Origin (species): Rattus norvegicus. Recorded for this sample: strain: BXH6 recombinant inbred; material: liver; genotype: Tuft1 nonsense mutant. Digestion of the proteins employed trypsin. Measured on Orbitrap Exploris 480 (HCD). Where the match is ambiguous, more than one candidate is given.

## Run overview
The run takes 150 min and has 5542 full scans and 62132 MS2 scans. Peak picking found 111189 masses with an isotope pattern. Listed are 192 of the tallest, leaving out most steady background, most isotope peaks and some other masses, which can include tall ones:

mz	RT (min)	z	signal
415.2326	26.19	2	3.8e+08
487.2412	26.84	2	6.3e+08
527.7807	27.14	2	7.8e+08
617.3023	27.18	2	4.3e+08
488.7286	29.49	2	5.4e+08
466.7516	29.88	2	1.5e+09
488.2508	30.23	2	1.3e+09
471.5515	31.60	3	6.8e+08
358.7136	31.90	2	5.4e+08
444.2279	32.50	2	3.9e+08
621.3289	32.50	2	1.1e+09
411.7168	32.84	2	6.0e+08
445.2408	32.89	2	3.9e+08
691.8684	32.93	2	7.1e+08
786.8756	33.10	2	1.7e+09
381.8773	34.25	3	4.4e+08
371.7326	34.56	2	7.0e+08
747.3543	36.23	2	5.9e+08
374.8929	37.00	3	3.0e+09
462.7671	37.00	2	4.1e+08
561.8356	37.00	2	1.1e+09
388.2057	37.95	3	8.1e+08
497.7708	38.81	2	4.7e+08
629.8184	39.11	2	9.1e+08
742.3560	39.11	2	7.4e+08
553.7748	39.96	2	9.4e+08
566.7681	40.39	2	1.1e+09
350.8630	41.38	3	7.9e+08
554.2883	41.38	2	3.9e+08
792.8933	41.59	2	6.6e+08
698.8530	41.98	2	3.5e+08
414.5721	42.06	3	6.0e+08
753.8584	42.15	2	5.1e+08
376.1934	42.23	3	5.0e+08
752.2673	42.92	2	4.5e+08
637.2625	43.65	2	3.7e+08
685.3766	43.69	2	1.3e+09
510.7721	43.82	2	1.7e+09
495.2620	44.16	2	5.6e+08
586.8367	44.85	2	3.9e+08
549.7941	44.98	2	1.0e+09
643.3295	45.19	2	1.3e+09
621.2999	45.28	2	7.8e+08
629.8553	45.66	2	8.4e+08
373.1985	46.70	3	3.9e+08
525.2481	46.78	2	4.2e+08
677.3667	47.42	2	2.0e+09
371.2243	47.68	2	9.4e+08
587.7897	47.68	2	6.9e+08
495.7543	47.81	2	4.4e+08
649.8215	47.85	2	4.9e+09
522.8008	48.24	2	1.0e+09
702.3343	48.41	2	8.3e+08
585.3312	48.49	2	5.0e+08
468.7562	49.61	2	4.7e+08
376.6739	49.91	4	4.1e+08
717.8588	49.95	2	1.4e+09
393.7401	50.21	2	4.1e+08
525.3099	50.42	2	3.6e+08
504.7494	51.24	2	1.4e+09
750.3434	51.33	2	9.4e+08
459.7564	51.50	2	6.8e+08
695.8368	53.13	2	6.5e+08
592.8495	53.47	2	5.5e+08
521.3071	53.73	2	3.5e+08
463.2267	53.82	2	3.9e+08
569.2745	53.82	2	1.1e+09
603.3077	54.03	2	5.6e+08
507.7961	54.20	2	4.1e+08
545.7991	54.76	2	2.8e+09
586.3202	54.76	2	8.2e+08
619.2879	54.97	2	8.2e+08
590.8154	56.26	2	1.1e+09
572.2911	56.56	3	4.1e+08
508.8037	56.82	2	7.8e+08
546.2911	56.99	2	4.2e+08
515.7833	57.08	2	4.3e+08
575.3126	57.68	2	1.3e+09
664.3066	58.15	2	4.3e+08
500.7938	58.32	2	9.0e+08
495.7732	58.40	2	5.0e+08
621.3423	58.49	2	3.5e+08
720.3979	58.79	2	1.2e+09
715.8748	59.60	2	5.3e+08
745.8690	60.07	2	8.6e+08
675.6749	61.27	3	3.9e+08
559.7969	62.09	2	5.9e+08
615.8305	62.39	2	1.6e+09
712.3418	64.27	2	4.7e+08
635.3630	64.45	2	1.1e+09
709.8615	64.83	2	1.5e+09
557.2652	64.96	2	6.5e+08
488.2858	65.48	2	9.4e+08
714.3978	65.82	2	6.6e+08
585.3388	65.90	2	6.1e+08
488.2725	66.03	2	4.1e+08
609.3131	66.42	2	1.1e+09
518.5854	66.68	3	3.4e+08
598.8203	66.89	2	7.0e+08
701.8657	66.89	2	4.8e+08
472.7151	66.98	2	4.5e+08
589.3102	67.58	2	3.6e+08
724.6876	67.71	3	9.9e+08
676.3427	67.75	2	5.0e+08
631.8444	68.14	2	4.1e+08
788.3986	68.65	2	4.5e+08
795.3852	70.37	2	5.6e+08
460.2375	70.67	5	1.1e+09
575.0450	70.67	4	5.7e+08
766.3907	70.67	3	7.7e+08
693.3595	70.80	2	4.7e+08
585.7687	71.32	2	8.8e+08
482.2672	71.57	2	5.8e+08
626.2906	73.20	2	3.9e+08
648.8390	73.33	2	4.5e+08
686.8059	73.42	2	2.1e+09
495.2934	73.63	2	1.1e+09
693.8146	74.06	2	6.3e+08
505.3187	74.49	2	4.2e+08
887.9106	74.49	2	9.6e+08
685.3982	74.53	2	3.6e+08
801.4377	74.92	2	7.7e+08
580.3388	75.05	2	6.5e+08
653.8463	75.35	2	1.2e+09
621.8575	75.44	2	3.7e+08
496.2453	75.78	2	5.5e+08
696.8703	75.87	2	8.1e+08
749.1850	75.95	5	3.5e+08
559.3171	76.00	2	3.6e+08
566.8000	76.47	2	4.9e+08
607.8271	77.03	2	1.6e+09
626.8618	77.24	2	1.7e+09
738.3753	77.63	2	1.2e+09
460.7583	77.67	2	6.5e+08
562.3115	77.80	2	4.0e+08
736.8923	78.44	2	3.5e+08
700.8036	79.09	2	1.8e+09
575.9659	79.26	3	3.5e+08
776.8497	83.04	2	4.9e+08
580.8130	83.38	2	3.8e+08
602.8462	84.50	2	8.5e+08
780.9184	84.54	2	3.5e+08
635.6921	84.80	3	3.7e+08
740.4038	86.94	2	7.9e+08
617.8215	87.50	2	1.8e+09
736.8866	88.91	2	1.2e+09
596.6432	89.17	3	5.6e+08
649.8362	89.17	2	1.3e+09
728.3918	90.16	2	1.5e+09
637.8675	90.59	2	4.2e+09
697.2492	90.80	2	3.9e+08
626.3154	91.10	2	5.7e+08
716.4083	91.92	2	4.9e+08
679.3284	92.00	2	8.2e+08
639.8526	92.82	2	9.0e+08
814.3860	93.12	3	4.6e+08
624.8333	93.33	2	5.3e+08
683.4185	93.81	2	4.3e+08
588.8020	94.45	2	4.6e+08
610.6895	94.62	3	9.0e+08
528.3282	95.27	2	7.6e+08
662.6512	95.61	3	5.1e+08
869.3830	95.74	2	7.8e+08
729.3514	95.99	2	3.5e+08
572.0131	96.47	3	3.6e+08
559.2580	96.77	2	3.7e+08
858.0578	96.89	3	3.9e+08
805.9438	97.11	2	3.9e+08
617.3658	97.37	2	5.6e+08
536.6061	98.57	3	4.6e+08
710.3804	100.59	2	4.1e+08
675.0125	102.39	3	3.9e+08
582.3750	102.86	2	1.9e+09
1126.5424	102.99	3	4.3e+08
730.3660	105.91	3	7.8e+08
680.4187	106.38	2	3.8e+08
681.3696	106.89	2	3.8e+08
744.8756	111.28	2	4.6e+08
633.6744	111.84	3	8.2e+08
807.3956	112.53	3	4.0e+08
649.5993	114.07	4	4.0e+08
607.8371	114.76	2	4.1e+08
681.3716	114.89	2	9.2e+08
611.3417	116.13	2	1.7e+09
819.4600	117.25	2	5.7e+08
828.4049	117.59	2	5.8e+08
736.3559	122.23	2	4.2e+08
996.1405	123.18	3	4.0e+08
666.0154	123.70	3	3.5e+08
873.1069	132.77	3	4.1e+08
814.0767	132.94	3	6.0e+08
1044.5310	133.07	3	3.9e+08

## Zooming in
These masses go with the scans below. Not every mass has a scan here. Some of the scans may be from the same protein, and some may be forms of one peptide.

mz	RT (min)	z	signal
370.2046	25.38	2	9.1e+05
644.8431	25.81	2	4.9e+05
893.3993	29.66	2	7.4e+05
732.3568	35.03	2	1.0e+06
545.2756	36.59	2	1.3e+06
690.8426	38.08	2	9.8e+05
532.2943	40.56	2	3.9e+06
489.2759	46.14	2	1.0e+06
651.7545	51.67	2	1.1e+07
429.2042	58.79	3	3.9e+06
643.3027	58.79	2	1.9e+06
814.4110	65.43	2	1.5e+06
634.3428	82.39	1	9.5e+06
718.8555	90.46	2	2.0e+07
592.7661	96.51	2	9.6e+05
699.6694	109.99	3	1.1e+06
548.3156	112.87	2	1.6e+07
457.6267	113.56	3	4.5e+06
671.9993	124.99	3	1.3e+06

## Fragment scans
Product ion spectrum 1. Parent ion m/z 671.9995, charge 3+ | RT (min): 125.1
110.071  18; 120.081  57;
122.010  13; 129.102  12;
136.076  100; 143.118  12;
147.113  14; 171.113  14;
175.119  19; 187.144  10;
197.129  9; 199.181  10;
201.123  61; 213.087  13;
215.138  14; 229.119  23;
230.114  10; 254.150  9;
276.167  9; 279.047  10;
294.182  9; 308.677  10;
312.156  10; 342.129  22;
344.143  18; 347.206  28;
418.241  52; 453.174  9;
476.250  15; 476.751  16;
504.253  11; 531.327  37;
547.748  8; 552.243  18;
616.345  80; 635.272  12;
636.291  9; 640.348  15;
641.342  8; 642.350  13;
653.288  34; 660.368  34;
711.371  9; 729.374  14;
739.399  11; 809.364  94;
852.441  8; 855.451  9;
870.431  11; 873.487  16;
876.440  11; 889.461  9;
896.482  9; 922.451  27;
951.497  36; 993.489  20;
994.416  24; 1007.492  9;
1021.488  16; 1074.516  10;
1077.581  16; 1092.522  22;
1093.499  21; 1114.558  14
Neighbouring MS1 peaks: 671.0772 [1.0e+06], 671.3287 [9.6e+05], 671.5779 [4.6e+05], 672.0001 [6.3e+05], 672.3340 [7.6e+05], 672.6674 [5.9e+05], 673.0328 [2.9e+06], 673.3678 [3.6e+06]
Peptide: VATLEQSYEALC(+45.99)ELAATR, high
Source protein: Spectrin beta chain, non-erythrocytic 2 (Sptbn2, Q9QWN8)
Marked peaks: Imm-Y (136.076), a2 (143.118), b2 (171.113), y1 (175.119), int TL-28 (187.144), int TL-18 (197.129), int TL (215.138), b3-18 (254.150), y2 (276.167), int C(+45.99)E (279.047), y3 (347.206), y4 (418.241), y5 (531.327), b6 (642.350), y6 (660.368), b7-18 (711.371), b7 (729.374), y7 (809.364), y8 (922.451), y9 (993.489), precursor(2+) (1007.492), b9 (1021.488), b10-18 (1074.516), b10 (1092.522)

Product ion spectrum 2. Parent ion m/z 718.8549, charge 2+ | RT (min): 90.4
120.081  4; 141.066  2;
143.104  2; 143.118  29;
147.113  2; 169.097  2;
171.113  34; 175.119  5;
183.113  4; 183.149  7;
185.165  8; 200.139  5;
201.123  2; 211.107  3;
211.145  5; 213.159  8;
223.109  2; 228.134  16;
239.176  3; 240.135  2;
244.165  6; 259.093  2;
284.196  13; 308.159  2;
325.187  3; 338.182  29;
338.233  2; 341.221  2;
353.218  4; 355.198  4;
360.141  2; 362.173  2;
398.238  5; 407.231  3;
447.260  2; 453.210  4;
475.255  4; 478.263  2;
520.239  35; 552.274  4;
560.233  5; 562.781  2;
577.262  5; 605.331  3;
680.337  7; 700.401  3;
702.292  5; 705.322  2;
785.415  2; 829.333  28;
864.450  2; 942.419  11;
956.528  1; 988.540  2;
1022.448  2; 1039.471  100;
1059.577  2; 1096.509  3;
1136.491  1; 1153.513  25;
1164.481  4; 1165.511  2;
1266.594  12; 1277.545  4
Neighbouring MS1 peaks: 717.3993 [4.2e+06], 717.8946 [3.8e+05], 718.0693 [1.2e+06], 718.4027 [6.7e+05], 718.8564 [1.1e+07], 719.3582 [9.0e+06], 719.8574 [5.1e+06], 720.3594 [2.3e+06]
Peptide: AVLNPLC(+45.99)QVDYR, very high
Source protein: Protein transport protein SEC23 (Sec23a, F7F6X6)
Marked peaks: a2 (143.118), b2 (171.113), y1 (175.119), int PL-28 (183.149), int VL-28 (185.165), int LN-28 (200.139), int PL (211.145), int VL (213.159), int LN (228.134), b3 (284.196), int LNP (325.187), y2 (338.182), int PLC(+45.99) (360.141), b4 (398.238), y3 (453.210), b5-17 (478.263), y8(2+) (520.239), y4 (552.274), y9(2+) (577.262), y5 (680.337), int PLC(+45.99)QVD (702.292), y6 (829.333), y7 (942.419), y8-17 (1022.448), y8 (1039.471), y9-17 (1136.491), y9 (1153.513), y10 (1266.594)

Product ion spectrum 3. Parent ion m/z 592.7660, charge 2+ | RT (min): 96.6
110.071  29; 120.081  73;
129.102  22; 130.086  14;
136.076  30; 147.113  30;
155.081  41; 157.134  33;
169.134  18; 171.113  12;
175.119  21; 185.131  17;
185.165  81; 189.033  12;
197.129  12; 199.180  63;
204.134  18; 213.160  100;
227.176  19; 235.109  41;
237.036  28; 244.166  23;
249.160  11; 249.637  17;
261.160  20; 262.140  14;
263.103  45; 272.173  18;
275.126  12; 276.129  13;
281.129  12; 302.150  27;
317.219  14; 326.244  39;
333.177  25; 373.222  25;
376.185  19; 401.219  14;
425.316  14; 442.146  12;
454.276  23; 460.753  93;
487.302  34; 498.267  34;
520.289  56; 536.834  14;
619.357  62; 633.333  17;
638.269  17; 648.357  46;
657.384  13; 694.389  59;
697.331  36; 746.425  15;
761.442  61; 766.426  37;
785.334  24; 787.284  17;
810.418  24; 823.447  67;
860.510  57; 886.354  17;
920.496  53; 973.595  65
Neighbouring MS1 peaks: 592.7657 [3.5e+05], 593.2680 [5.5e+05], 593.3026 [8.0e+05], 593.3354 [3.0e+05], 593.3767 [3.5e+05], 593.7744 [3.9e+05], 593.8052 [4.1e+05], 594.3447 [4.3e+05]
Peptide: DC(+45.99)PGFVFTPR, very high
Source protein: Guanylate cyclase soluble subunit alpha-1 (Gucy1a1, P19686)
Marked peaks: Imm-F (120.081), y1 (175.119), a2 (237.036), y2 (272.173), int PGF (302.150), y3 (373.222), int PGFV (401.219), y8(2+) (460.753), y4 (520.289), y5 (619.357), y6 (766.426), y7 (823.447), y8 (920.496)

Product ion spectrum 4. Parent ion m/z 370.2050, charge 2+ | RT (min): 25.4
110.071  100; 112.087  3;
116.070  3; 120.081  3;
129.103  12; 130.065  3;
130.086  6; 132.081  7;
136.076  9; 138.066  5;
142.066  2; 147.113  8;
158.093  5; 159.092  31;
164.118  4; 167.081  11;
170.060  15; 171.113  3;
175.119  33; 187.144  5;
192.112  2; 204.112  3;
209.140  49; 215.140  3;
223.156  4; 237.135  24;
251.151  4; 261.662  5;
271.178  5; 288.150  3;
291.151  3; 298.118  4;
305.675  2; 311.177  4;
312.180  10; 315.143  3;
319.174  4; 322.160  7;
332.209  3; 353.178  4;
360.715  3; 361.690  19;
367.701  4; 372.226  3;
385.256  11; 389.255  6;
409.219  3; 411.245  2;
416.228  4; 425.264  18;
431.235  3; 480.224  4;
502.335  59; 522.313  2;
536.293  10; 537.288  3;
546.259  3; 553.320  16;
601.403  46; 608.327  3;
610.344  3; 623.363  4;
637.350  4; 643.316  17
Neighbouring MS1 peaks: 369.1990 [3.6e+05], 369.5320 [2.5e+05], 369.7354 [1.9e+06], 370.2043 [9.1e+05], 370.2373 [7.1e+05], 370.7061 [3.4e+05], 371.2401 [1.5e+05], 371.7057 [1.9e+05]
Peptide: HVGDALK, moderate
Source protein: Transient receptor potential cation channel subfamily M member 7 (Trpm7, Q925B3) (or a close relative), if the peptide is right
Marked peaks: Imm-H (110.071), y1-18 (129.103), y1-17 (130.086), y1 (147.113), a2 (209.140), b2 (237.135), b6-18(2+) (288.150), precursor-17(2+) (361.690), b5 (480.224)

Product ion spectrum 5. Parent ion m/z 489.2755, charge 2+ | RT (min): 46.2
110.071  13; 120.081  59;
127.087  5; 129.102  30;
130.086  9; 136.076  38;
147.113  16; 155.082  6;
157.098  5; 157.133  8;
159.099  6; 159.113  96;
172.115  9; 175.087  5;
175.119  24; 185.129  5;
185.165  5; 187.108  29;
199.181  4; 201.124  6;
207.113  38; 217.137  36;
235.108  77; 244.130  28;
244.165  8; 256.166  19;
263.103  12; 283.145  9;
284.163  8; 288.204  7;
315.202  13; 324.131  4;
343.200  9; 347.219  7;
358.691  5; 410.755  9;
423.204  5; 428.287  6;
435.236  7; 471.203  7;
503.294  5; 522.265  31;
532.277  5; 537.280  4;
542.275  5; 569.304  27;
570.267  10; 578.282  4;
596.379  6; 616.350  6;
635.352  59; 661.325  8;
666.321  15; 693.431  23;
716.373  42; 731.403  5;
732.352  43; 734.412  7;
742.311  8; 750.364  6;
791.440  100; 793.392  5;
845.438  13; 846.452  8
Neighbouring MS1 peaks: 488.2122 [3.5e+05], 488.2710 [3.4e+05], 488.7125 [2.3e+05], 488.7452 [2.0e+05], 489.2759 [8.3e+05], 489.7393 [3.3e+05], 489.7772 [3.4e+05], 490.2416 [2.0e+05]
Peptide: SVGVISPYR, very high
Source protein: RNA helicase (Mov10, A6K3P8)
Marked peaks: Imm-Y (136.076), a2 (159.113), y1 (175.119), b2 (187.108), b3 (244.130), int VGV (256.166), a4 (315.202), b4 (343.200), y3 (435.236), y4 (522.265), y5 (635.352), y6 (734.412), y7 (791.440)

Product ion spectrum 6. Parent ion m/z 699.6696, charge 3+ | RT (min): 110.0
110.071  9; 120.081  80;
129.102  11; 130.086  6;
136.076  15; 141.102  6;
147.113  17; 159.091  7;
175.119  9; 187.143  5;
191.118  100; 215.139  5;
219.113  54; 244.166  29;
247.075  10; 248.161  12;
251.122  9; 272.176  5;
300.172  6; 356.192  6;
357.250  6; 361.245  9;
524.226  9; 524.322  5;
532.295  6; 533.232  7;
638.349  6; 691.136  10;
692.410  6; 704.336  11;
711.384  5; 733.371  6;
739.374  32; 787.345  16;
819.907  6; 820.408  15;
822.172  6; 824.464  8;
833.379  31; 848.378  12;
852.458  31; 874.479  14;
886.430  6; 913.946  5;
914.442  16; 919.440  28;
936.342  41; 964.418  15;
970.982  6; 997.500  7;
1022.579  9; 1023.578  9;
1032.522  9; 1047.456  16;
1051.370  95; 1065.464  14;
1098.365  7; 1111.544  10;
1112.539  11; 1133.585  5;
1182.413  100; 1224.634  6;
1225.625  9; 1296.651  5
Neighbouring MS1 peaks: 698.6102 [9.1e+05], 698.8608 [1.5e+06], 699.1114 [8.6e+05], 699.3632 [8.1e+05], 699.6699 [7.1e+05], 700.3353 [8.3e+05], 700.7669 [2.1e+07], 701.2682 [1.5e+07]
Peptide: RFLDGDEMTLADC(+45.99)NLLPK, very high
Source protein: Chloride intracellular channel protein 4 (Clic4, Q9Z0W7)
Marked peaks: Imm-F (120.081), y1-18 (129.102), y1-17 (130.086), y1 (147.113), y2 (244.166), y3 (357.250), b9(2+) (533.232), b6 (704.336), y6 (733.371), b7 (833.379), y8 (919.440), b8 (964.418), y9 (1032.522), b9-18 (1047.456), b9 (1065.464)

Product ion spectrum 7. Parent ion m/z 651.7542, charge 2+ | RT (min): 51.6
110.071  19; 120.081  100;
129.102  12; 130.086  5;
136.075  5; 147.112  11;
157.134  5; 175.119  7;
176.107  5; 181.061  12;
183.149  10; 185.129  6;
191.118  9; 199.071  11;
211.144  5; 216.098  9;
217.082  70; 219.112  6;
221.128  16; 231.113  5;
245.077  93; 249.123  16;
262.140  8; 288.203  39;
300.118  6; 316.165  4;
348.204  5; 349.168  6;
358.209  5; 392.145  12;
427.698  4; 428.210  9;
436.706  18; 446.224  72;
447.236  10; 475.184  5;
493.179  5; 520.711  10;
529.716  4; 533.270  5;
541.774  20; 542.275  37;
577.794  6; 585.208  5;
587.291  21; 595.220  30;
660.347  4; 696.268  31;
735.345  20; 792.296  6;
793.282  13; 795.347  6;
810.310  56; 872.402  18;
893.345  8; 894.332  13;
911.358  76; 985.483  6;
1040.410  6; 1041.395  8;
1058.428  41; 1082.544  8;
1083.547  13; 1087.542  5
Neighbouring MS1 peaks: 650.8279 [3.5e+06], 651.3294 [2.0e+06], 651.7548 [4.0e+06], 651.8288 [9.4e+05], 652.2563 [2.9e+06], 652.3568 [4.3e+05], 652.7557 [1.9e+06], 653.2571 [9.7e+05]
Peptide: DEFTNTC(+45.99)PSDK, very high
Source protein: Chloride intracellular channel protein 4 (Clic4, Q9Z0W7)
Marked peaks: Imm-F (120.081), y1-18 (129.102), y1-17 (130.086), y1 (147.112), int TN (216.098), a2 (217.082), int FT-28 (221.128), int FT-18 (231.113), b2 (245.077), int FT (249.123), y2 (262.140), int PSD (300.118), y3 (349.168), b3 (392.145), y4-18 (428.210), y4 (446.224), b4-18 (475.184), y9-18(2+) (520.711), y9(2+) (529.716), y5 (595.220), y6 (696.268), y7-18 (792.296), y7-17 (793.282), y7 (810.310), y8-18 (893.345), y8-17 (894.332), y8 (911.358), y9-18 (1040.410), y9-17 (1041.395), y9 (1058.428)

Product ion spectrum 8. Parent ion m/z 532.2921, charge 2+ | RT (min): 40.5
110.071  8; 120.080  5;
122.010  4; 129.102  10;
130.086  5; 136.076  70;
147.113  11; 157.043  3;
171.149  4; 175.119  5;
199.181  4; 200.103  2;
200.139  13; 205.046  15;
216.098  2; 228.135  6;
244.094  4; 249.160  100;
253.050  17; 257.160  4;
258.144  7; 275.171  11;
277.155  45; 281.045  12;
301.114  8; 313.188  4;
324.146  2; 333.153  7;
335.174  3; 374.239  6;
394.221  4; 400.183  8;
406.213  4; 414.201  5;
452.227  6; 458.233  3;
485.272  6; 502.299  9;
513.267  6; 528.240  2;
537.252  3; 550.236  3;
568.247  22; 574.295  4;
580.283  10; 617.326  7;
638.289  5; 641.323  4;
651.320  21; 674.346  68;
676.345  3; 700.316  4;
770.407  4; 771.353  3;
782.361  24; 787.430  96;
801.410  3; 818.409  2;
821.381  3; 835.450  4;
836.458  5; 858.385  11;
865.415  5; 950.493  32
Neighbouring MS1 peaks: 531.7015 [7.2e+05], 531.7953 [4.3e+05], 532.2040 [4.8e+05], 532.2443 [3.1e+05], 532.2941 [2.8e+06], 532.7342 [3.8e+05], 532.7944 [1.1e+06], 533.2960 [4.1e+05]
Peptide: IYIGDQVQK, very high
Source protein: Exportin 7 (Xpo7, F1LQM9)
Marked peaks: y1-18 (129.102), y1-17 (130.086), Imm-Y (136.076), y1 (147.113), int QV-28 (200.139), int DQ-28 (216.098), int QV (228.135), int DQ (244.094), a2 (249.160), y2-18 (257.160), y2-17 (258.144), y2 (275.171), b2 (277.155), int GDQ (301.114), y3 (374.239), y7(2+) (394.221), int GDQV (400.183), int IGDQ (414.201), y4-17 (485.272), y4 (502.299), y5 (617.326), y6 (674.346), y7-17 (770.407), y7 (787.430), y8 (950.493)
Probable second peptide in the scan: C(+45.99)MMAQYNR (2+, m/z 531.70): y1 (175.119), b2 (281.045), y3 (452.227), y4 (580.283), y5 (651.320), y6 (782.361)

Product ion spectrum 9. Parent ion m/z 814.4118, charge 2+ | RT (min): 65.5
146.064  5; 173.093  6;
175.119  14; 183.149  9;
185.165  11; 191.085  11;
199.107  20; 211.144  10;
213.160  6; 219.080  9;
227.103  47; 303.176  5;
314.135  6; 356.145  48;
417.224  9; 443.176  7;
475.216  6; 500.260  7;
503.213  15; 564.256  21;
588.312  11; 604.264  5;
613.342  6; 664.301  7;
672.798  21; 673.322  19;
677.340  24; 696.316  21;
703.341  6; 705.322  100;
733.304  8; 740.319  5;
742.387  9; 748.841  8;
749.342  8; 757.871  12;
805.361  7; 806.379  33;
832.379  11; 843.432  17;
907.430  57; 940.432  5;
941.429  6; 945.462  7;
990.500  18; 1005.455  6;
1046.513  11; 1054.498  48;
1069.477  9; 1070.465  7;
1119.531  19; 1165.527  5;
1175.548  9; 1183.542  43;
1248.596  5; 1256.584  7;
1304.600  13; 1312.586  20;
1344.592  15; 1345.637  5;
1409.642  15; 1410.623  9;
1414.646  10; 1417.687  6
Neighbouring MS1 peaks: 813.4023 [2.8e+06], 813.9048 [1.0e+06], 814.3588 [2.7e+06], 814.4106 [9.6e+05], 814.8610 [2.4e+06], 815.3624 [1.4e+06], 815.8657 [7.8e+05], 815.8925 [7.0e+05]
Peptide: LPIEETLEDSPQTR, high
Source protein: Adaptor protein, phosphotyrosine interacting with PH domain and leucine zipper 1 (Appl1, A0ABK0M7T7)
Marked peaks: y1 (175.119), a2 (183.149), b2 (211.144), y5 (588.312), y6 (703.341), y13(2+) (757.871), y7 (832.379), y8 (945.462), y9 (1046.513), y10 (1175.548), y11 (1304.600), y12 (1417.687)
Probable second peptide in the scan: MSPEEFTEIM(+15.99)NQR (2+, m/z 814.36): b2 (219.080), y2 (303.176), y3 (417.224), y4 (564.256), y5 (677.340), y6 (806.379), y7 (907.430), y8 (1054.498), y9 (1183.542), y10 (1312.586), y11 (1409.642)

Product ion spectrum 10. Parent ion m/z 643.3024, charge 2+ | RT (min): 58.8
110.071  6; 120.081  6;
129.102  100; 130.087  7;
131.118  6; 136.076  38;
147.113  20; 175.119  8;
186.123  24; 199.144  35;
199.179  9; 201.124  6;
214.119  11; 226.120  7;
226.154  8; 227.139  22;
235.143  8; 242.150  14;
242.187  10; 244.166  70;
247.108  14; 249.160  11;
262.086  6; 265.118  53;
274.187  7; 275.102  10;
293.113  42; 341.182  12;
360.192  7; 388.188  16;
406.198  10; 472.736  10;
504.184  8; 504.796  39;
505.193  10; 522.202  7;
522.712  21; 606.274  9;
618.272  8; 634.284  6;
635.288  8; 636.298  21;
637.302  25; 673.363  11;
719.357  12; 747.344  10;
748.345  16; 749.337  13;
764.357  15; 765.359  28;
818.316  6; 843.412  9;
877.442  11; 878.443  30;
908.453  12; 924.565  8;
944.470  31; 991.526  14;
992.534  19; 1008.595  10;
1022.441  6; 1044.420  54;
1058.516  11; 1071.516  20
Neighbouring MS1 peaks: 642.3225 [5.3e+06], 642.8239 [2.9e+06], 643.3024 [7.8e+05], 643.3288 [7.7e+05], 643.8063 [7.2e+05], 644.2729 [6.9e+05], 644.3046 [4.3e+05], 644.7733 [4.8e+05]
Peptide: LKPEYDIMC(+45.99)K, high
Source protein: Obg-like ATPase 1 (Ola1, A0JPJ7)
Marked peaks: y1-18 (129.102), y1-17 (130.087), Imm-Y (136.076), y1 (147.113), b2 (242.187), y8(2+) (522.712), y6 (818.316), y8 (1044.420)
Probable second peptide in the scan: EYLLQYNDPK (2+, m/z 641.82): y2 (244.166), b2 (293.113), b3 (406.198), y5 (636.298), y6 (764.357), y7 (877.442)

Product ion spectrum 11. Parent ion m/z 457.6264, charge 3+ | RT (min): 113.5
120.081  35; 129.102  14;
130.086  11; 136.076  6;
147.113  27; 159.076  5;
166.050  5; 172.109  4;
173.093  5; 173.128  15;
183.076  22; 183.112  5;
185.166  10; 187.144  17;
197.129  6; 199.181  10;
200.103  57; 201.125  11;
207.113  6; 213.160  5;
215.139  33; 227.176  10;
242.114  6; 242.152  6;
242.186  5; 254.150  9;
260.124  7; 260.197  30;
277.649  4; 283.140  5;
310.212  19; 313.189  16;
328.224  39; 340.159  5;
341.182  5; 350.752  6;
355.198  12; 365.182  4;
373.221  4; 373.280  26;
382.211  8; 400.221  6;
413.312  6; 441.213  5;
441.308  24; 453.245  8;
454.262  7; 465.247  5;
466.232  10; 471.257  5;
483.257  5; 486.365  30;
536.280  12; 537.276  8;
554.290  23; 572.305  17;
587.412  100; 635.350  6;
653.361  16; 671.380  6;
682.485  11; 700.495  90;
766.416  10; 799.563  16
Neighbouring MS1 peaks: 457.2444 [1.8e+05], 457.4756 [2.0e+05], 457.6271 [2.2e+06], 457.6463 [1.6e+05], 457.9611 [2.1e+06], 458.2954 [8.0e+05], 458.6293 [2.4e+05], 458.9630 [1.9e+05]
Peptide: AQLSATVLTLLIK, very high
Source protein: Lon protease homolog, mitochondrial (Lonp1, Q924S5)
Marked peaks: y1-18 (129.102), y1-17 (130.086), y1 (147.113), int SA (159.076), a2 (172.109), int AT (173.093), int LS-28 (173.128), b2-17 (183.076), int LS-18 (183.112), int VL-28 (185.166), y3(2+) (187.144), int LT-18 (197.129), int LL-28 (199.181), b2 (200.103), int LS (201.125), int VL (213.160), int LT (215.139), int LL (227.176), int SAT-18 (242.114), int QL (242.152), y2-18 (242.186), int SAT (260.124), y2 (260.197), int LTL-18 (310.212), b3 (313.189), int LTL (328.224), y6(2+) (350.752), y3 (373.280), b4-18 (382.211), b4 (400.221), int LTLL (441.308), b5-18 (453.245), b5 (471.257), y4 (486.365), b6-18 (554.290), b6 (572.305), y5 (587.412), b7-18 (653.361), b7 (671.380), y6-18 (682.485), y6 (700.495), y7 (799.563)

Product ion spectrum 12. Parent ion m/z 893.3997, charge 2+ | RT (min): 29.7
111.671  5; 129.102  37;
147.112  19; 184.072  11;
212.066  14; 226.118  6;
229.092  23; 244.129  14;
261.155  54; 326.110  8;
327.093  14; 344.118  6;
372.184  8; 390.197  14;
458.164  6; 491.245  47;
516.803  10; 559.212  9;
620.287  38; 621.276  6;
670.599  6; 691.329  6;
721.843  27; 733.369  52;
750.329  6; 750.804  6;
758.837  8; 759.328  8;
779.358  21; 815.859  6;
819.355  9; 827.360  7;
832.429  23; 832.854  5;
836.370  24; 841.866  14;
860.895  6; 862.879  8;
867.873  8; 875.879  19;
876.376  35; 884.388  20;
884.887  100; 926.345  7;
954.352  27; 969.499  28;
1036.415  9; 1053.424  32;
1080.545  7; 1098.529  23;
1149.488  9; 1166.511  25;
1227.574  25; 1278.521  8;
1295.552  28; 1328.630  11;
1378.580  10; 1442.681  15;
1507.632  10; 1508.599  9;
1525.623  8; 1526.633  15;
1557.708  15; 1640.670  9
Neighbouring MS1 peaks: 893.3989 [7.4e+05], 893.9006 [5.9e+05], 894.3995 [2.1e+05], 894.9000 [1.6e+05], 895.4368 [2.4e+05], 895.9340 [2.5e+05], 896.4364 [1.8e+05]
Peptide: NNDNTEEHVLETENK, very high
Source protein: B-cell receptor-associated protein (Bcap29, Q5XIU4)
Marked peaks: y1-18 (129.102), y1 (147.112), b2-17 (212.066), b2 (229.092), y2-17 (244.129), y2 (261.155), b3-18 (326.110), b3-17 (327.093), b3 (344.118), y3-18 (372.184), y3 (390.197), b4 (458.164), y4 (491.245), b5 (559.212), y5 (620.287), y12(2+) (721.843), y6 (733.369), y13(2+) (779.358), y14-18(2+) (827.360), y7 (832.429), y14(2+) (836.370), precursor-18(2+) (884.388), precursor-17(2+) (884.887), b8 (954.352), y8 (969.499), b9-17 (1036.415), b9 (1053.424), y9-18 (1080.545), y9 (1098.529), b10-17 (1149.488), b10 (1166.511), y10 (1227.574), b11-17 (1278.521), b11 (1295.552), y11 (1328.630), b12-18 (1378.580), y12 (1442.681), b13-18 (1507.632), b13-17 (1508.599), b13 (1525.623), y13 (1557.708)

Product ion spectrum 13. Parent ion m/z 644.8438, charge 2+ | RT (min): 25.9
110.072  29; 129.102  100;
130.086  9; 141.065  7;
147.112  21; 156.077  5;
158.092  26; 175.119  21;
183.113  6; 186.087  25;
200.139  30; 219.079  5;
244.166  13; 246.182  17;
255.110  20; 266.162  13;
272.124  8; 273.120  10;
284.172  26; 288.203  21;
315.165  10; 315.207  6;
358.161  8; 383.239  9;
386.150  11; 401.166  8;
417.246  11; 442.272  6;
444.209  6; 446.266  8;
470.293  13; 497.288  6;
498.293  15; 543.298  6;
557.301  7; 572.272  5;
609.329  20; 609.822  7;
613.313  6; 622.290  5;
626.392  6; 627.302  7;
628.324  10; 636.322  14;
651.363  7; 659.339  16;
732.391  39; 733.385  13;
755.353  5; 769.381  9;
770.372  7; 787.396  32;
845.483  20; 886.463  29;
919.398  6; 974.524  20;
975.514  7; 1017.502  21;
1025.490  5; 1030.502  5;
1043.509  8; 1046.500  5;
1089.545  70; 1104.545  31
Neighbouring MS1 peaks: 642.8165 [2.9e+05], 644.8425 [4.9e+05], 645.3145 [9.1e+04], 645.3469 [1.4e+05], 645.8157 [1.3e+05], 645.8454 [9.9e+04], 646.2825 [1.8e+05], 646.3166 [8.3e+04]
Peptide: AKDELSAQAEVK, very high
Source protein: Spectrin beta chain, non-erythrocytic 2 (Sptbn2, Q9QWN8)
Marked peaks: y1-18 (129.102), y1-17 (130.086), y1 (147.112), b2-17 (183.113), b2 (200.139), y2 (246.182), b3 (315.165), int DEL (358.161), b4 (444.209), y4 (446.266), b5 (557.301), y11(2+) (609.329), b6-17 (627.302), y6-17 (628.324), precursor-17(2+) (636.322), y7 (732.391), y8 (845.483), y9 (974.524), b10-18 (1025.490), b10 (1043.509), y10 (1089.545)
Probable second peptide in the scan: NASMVQSQEAPK (2+, m/z 645.31): b2 (186.087), y2 (244.166), b3 (273.120), y6 (659.339), y7 (787.396), y8 (886.463), y9 (1017.502), y10 (1104.545)

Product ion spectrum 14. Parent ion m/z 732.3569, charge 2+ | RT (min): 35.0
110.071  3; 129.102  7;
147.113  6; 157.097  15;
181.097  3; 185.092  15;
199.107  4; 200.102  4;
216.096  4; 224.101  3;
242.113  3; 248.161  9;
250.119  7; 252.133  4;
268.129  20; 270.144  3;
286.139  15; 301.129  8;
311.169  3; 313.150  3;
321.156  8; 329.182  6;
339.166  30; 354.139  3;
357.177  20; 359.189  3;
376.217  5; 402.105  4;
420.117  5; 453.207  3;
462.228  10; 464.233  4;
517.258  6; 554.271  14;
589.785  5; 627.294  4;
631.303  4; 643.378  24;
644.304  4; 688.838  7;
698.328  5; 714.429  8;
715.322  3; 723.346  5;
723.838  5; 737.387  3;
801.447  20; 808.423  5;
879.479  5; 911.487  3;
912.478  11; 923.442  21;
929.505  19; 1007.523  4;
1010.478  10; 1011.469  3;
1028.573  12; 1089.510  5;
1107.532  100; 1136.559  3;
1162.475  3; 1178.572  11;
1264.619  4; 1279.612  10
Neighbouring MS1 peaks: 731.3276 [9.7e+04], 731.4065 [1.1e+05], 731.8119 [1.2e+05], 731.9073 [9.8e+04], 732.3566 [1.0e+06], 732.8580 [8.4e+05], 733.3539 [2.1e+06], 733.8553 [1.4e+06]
Peptide: SPTAPSPQAYSETK, very high
Source protein: Cingulin-like 1 (Cgnl1, A0ABK0LKA5)
Marked peaks: y1-18 (129.102), y1 (147.113), a2 (157.097), int PT-18 (181.097), b2 (185.092), int PT (199.107), int QA (200.102), y2 (248.161), int PTA-18 (252.133), b3-18 (268.129), int PTA (270.144), b3 (286.139), int SPQ (313.150), a4 (329.182), b4-18 (339.166), b4 (357.177), y3-18 (359.189), y8(2+) (462.228), y4 (464.233), y10(2+) (554.271), y11(2+) (589.785), y5 (627.294), y12-18(2+) (631.303), int PSPQAY (644.304), y13(2+) (688.838), y6 (698.328), precursor-18(2+) (723.346), precursor-17(2+) (723.838), y8 (923.442), y9 (1010.478), y10-18 (1089.510), y10 (1107.532), y11 (1178.572), y12 (1279.612)

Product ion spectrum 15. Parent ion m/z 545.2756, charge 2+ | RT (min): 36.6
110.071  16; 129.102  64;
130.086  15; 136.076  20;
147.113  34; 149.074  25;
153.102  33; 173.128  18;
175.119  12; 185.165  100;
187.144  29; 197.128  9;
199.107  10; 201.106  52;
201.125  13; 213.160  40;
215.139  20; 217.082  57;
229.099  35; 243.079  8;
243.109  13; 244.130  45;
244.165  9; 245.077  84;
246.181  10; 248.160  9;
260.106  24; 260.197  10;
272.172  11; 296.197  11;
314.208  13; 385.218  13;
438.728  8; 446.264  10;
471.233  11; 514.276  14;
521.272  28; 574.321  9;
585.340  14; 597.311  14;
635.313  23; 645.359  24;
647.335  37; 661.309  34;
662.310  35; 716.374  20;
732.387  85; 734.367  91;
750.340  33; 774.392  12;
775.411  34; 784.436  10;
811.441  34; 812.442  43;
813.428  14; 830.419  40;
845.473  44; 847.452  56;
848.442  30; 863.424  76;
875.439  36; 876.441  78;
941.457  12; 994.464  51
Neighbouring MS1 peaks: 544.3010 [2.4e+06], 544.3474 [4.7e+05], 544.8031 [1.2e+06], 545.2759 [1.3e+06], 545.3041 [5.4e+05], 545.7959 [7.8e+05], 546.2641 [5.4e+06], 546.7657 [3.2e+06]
Against scan 13, the neutral mass is about 199.14 Da lighter. Shared peaks include scan 13's y1, y2, y4, y7 and y8. Moved by the same mass: that scan's b4 to 245.077 (b2 here).
Peptide: DELSAQAEVK, very high
Source protein: Spectrin beta chain, non-erythrocytic 2 (Sptbn2, Q9QWN8)
Marked peaks: y1-18 (129.102), y1-17 (130.086), y1 (147.113), a2 (217.082), b2 (245.077), y2 (246.181), y4 (446.264), y5 (574.321), y6 (645.359), y7 (732.387), y8 (845.473)
Probable second peptide in the scan: SGVISGGASDLK (2+, m/z 545.79): b3 (244.130), y2 (260.197), y7 (647.335), y8 (734.367), y9 (847.452)

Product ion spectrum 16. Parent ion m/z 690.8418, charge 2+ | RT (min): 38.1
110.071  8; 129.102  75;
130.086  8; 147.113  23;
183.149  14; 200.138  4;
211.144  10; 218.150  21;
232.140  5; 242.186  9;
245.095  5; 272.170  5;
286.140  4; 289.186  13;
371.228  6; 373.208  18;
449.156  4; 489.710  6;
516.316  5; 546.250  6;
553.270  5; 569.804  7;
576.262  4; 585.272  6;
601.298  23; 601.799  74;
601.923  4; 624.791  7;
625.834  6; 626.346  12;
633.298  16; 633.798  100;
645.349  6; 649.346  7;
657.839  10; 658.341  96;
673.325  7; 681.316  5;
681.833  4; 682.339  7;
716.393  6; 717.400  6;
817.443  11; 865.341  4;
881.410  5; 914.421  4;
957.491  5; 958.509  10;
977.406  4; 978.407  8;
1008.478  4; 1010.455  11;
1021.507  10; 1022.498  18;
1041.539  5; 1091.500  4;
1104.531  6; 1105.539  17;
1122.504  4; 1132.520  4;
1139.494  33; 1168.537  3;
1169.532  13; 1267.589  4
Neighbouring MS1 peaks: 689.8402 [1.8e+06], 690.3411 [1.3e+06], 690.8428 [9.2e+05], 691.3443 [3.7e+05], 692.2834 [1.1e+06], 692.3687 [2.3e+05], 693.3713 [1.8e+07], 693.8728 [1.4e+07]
Peptide: IKEEMETFPEK, very high
Source protein: Psmg4 protein (Psmg4, B2RZB8)
Marked peaks: y1-18 (129.102), y1-17 (130.086), y1 (147.113), b2 (242.186), b3 (371.228), y3 (373.208), b9(2+) (553.270), precursor-18(2+) (681.833), precursor-17(2+) (682.339), y7 (881.410), b8 (1008.478), y8 (1010.455), b9 (1105.539), y9 (1139.494), y10 (1267.589)

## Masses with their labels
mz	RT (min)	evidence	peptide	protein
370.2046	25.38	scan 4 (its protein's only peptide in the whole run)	HVGDALK (uncertain)	Trpm7 (or a close relative), if the peptide is right (rests on one peptide)
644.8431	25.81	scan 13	AKDELSAQAEVK	Sptbn2
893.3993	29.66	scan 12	NNDNTEEHVLETENK	Bcap29
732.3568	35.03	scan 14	SPTAPSPQAYSETK	Cgnl1
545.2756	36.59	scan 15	DELSAQAEVK	Sptbn2
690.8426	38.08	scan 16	IKEEMETFPEK	Psmg4
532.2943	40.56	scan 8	IYIGDQVQK	Xpo7
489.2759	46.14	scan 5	SVGVISPYR	Mov10
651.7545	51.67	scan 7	DEFTNTC(+45.99)PSDK	Clic4
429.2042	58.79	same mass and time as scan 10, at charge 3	LKPEYDIMC(+45.99)K	Ola1
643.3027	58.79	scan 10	LKPEYDIMC(+45.99)K	Ola1
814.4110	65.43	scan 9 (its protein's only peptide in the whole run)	LPIEETLEDSPQTR	Appl1 (rests on one peptide)
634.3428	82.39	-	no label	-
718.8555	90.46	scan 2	AVLNPLC(+45.99)QVDYR	Sec23a
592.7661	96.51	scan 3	DC(+45.99)PGFVFTPR	Gucy1a1
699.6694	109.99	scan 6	RFLDGDEMTLADC(+45.99)NLLPK	Clic4
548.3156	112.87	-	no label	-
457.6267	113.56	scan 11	AQLSATVLTLLIK	Lonp1
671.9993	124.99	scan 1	VATLEQSYEALC(+45.99)ELAATR	Sptbn2

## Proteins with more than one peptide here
- Scans 1, 13 and 15: 3 peptides of Spectrin beta chain, non-erythrocytic 2 (Sptbn2, Q9QWN8). These scans cover residues 616-633 and 1617-1628 of its 2388 residues.
- Scans 6 and 7: 2 peptides of Chloride intracellular channel protein 4 (Clic4, Q9Z0W7). These scans cover residues 177-194 and 228-238 of its 253 residues.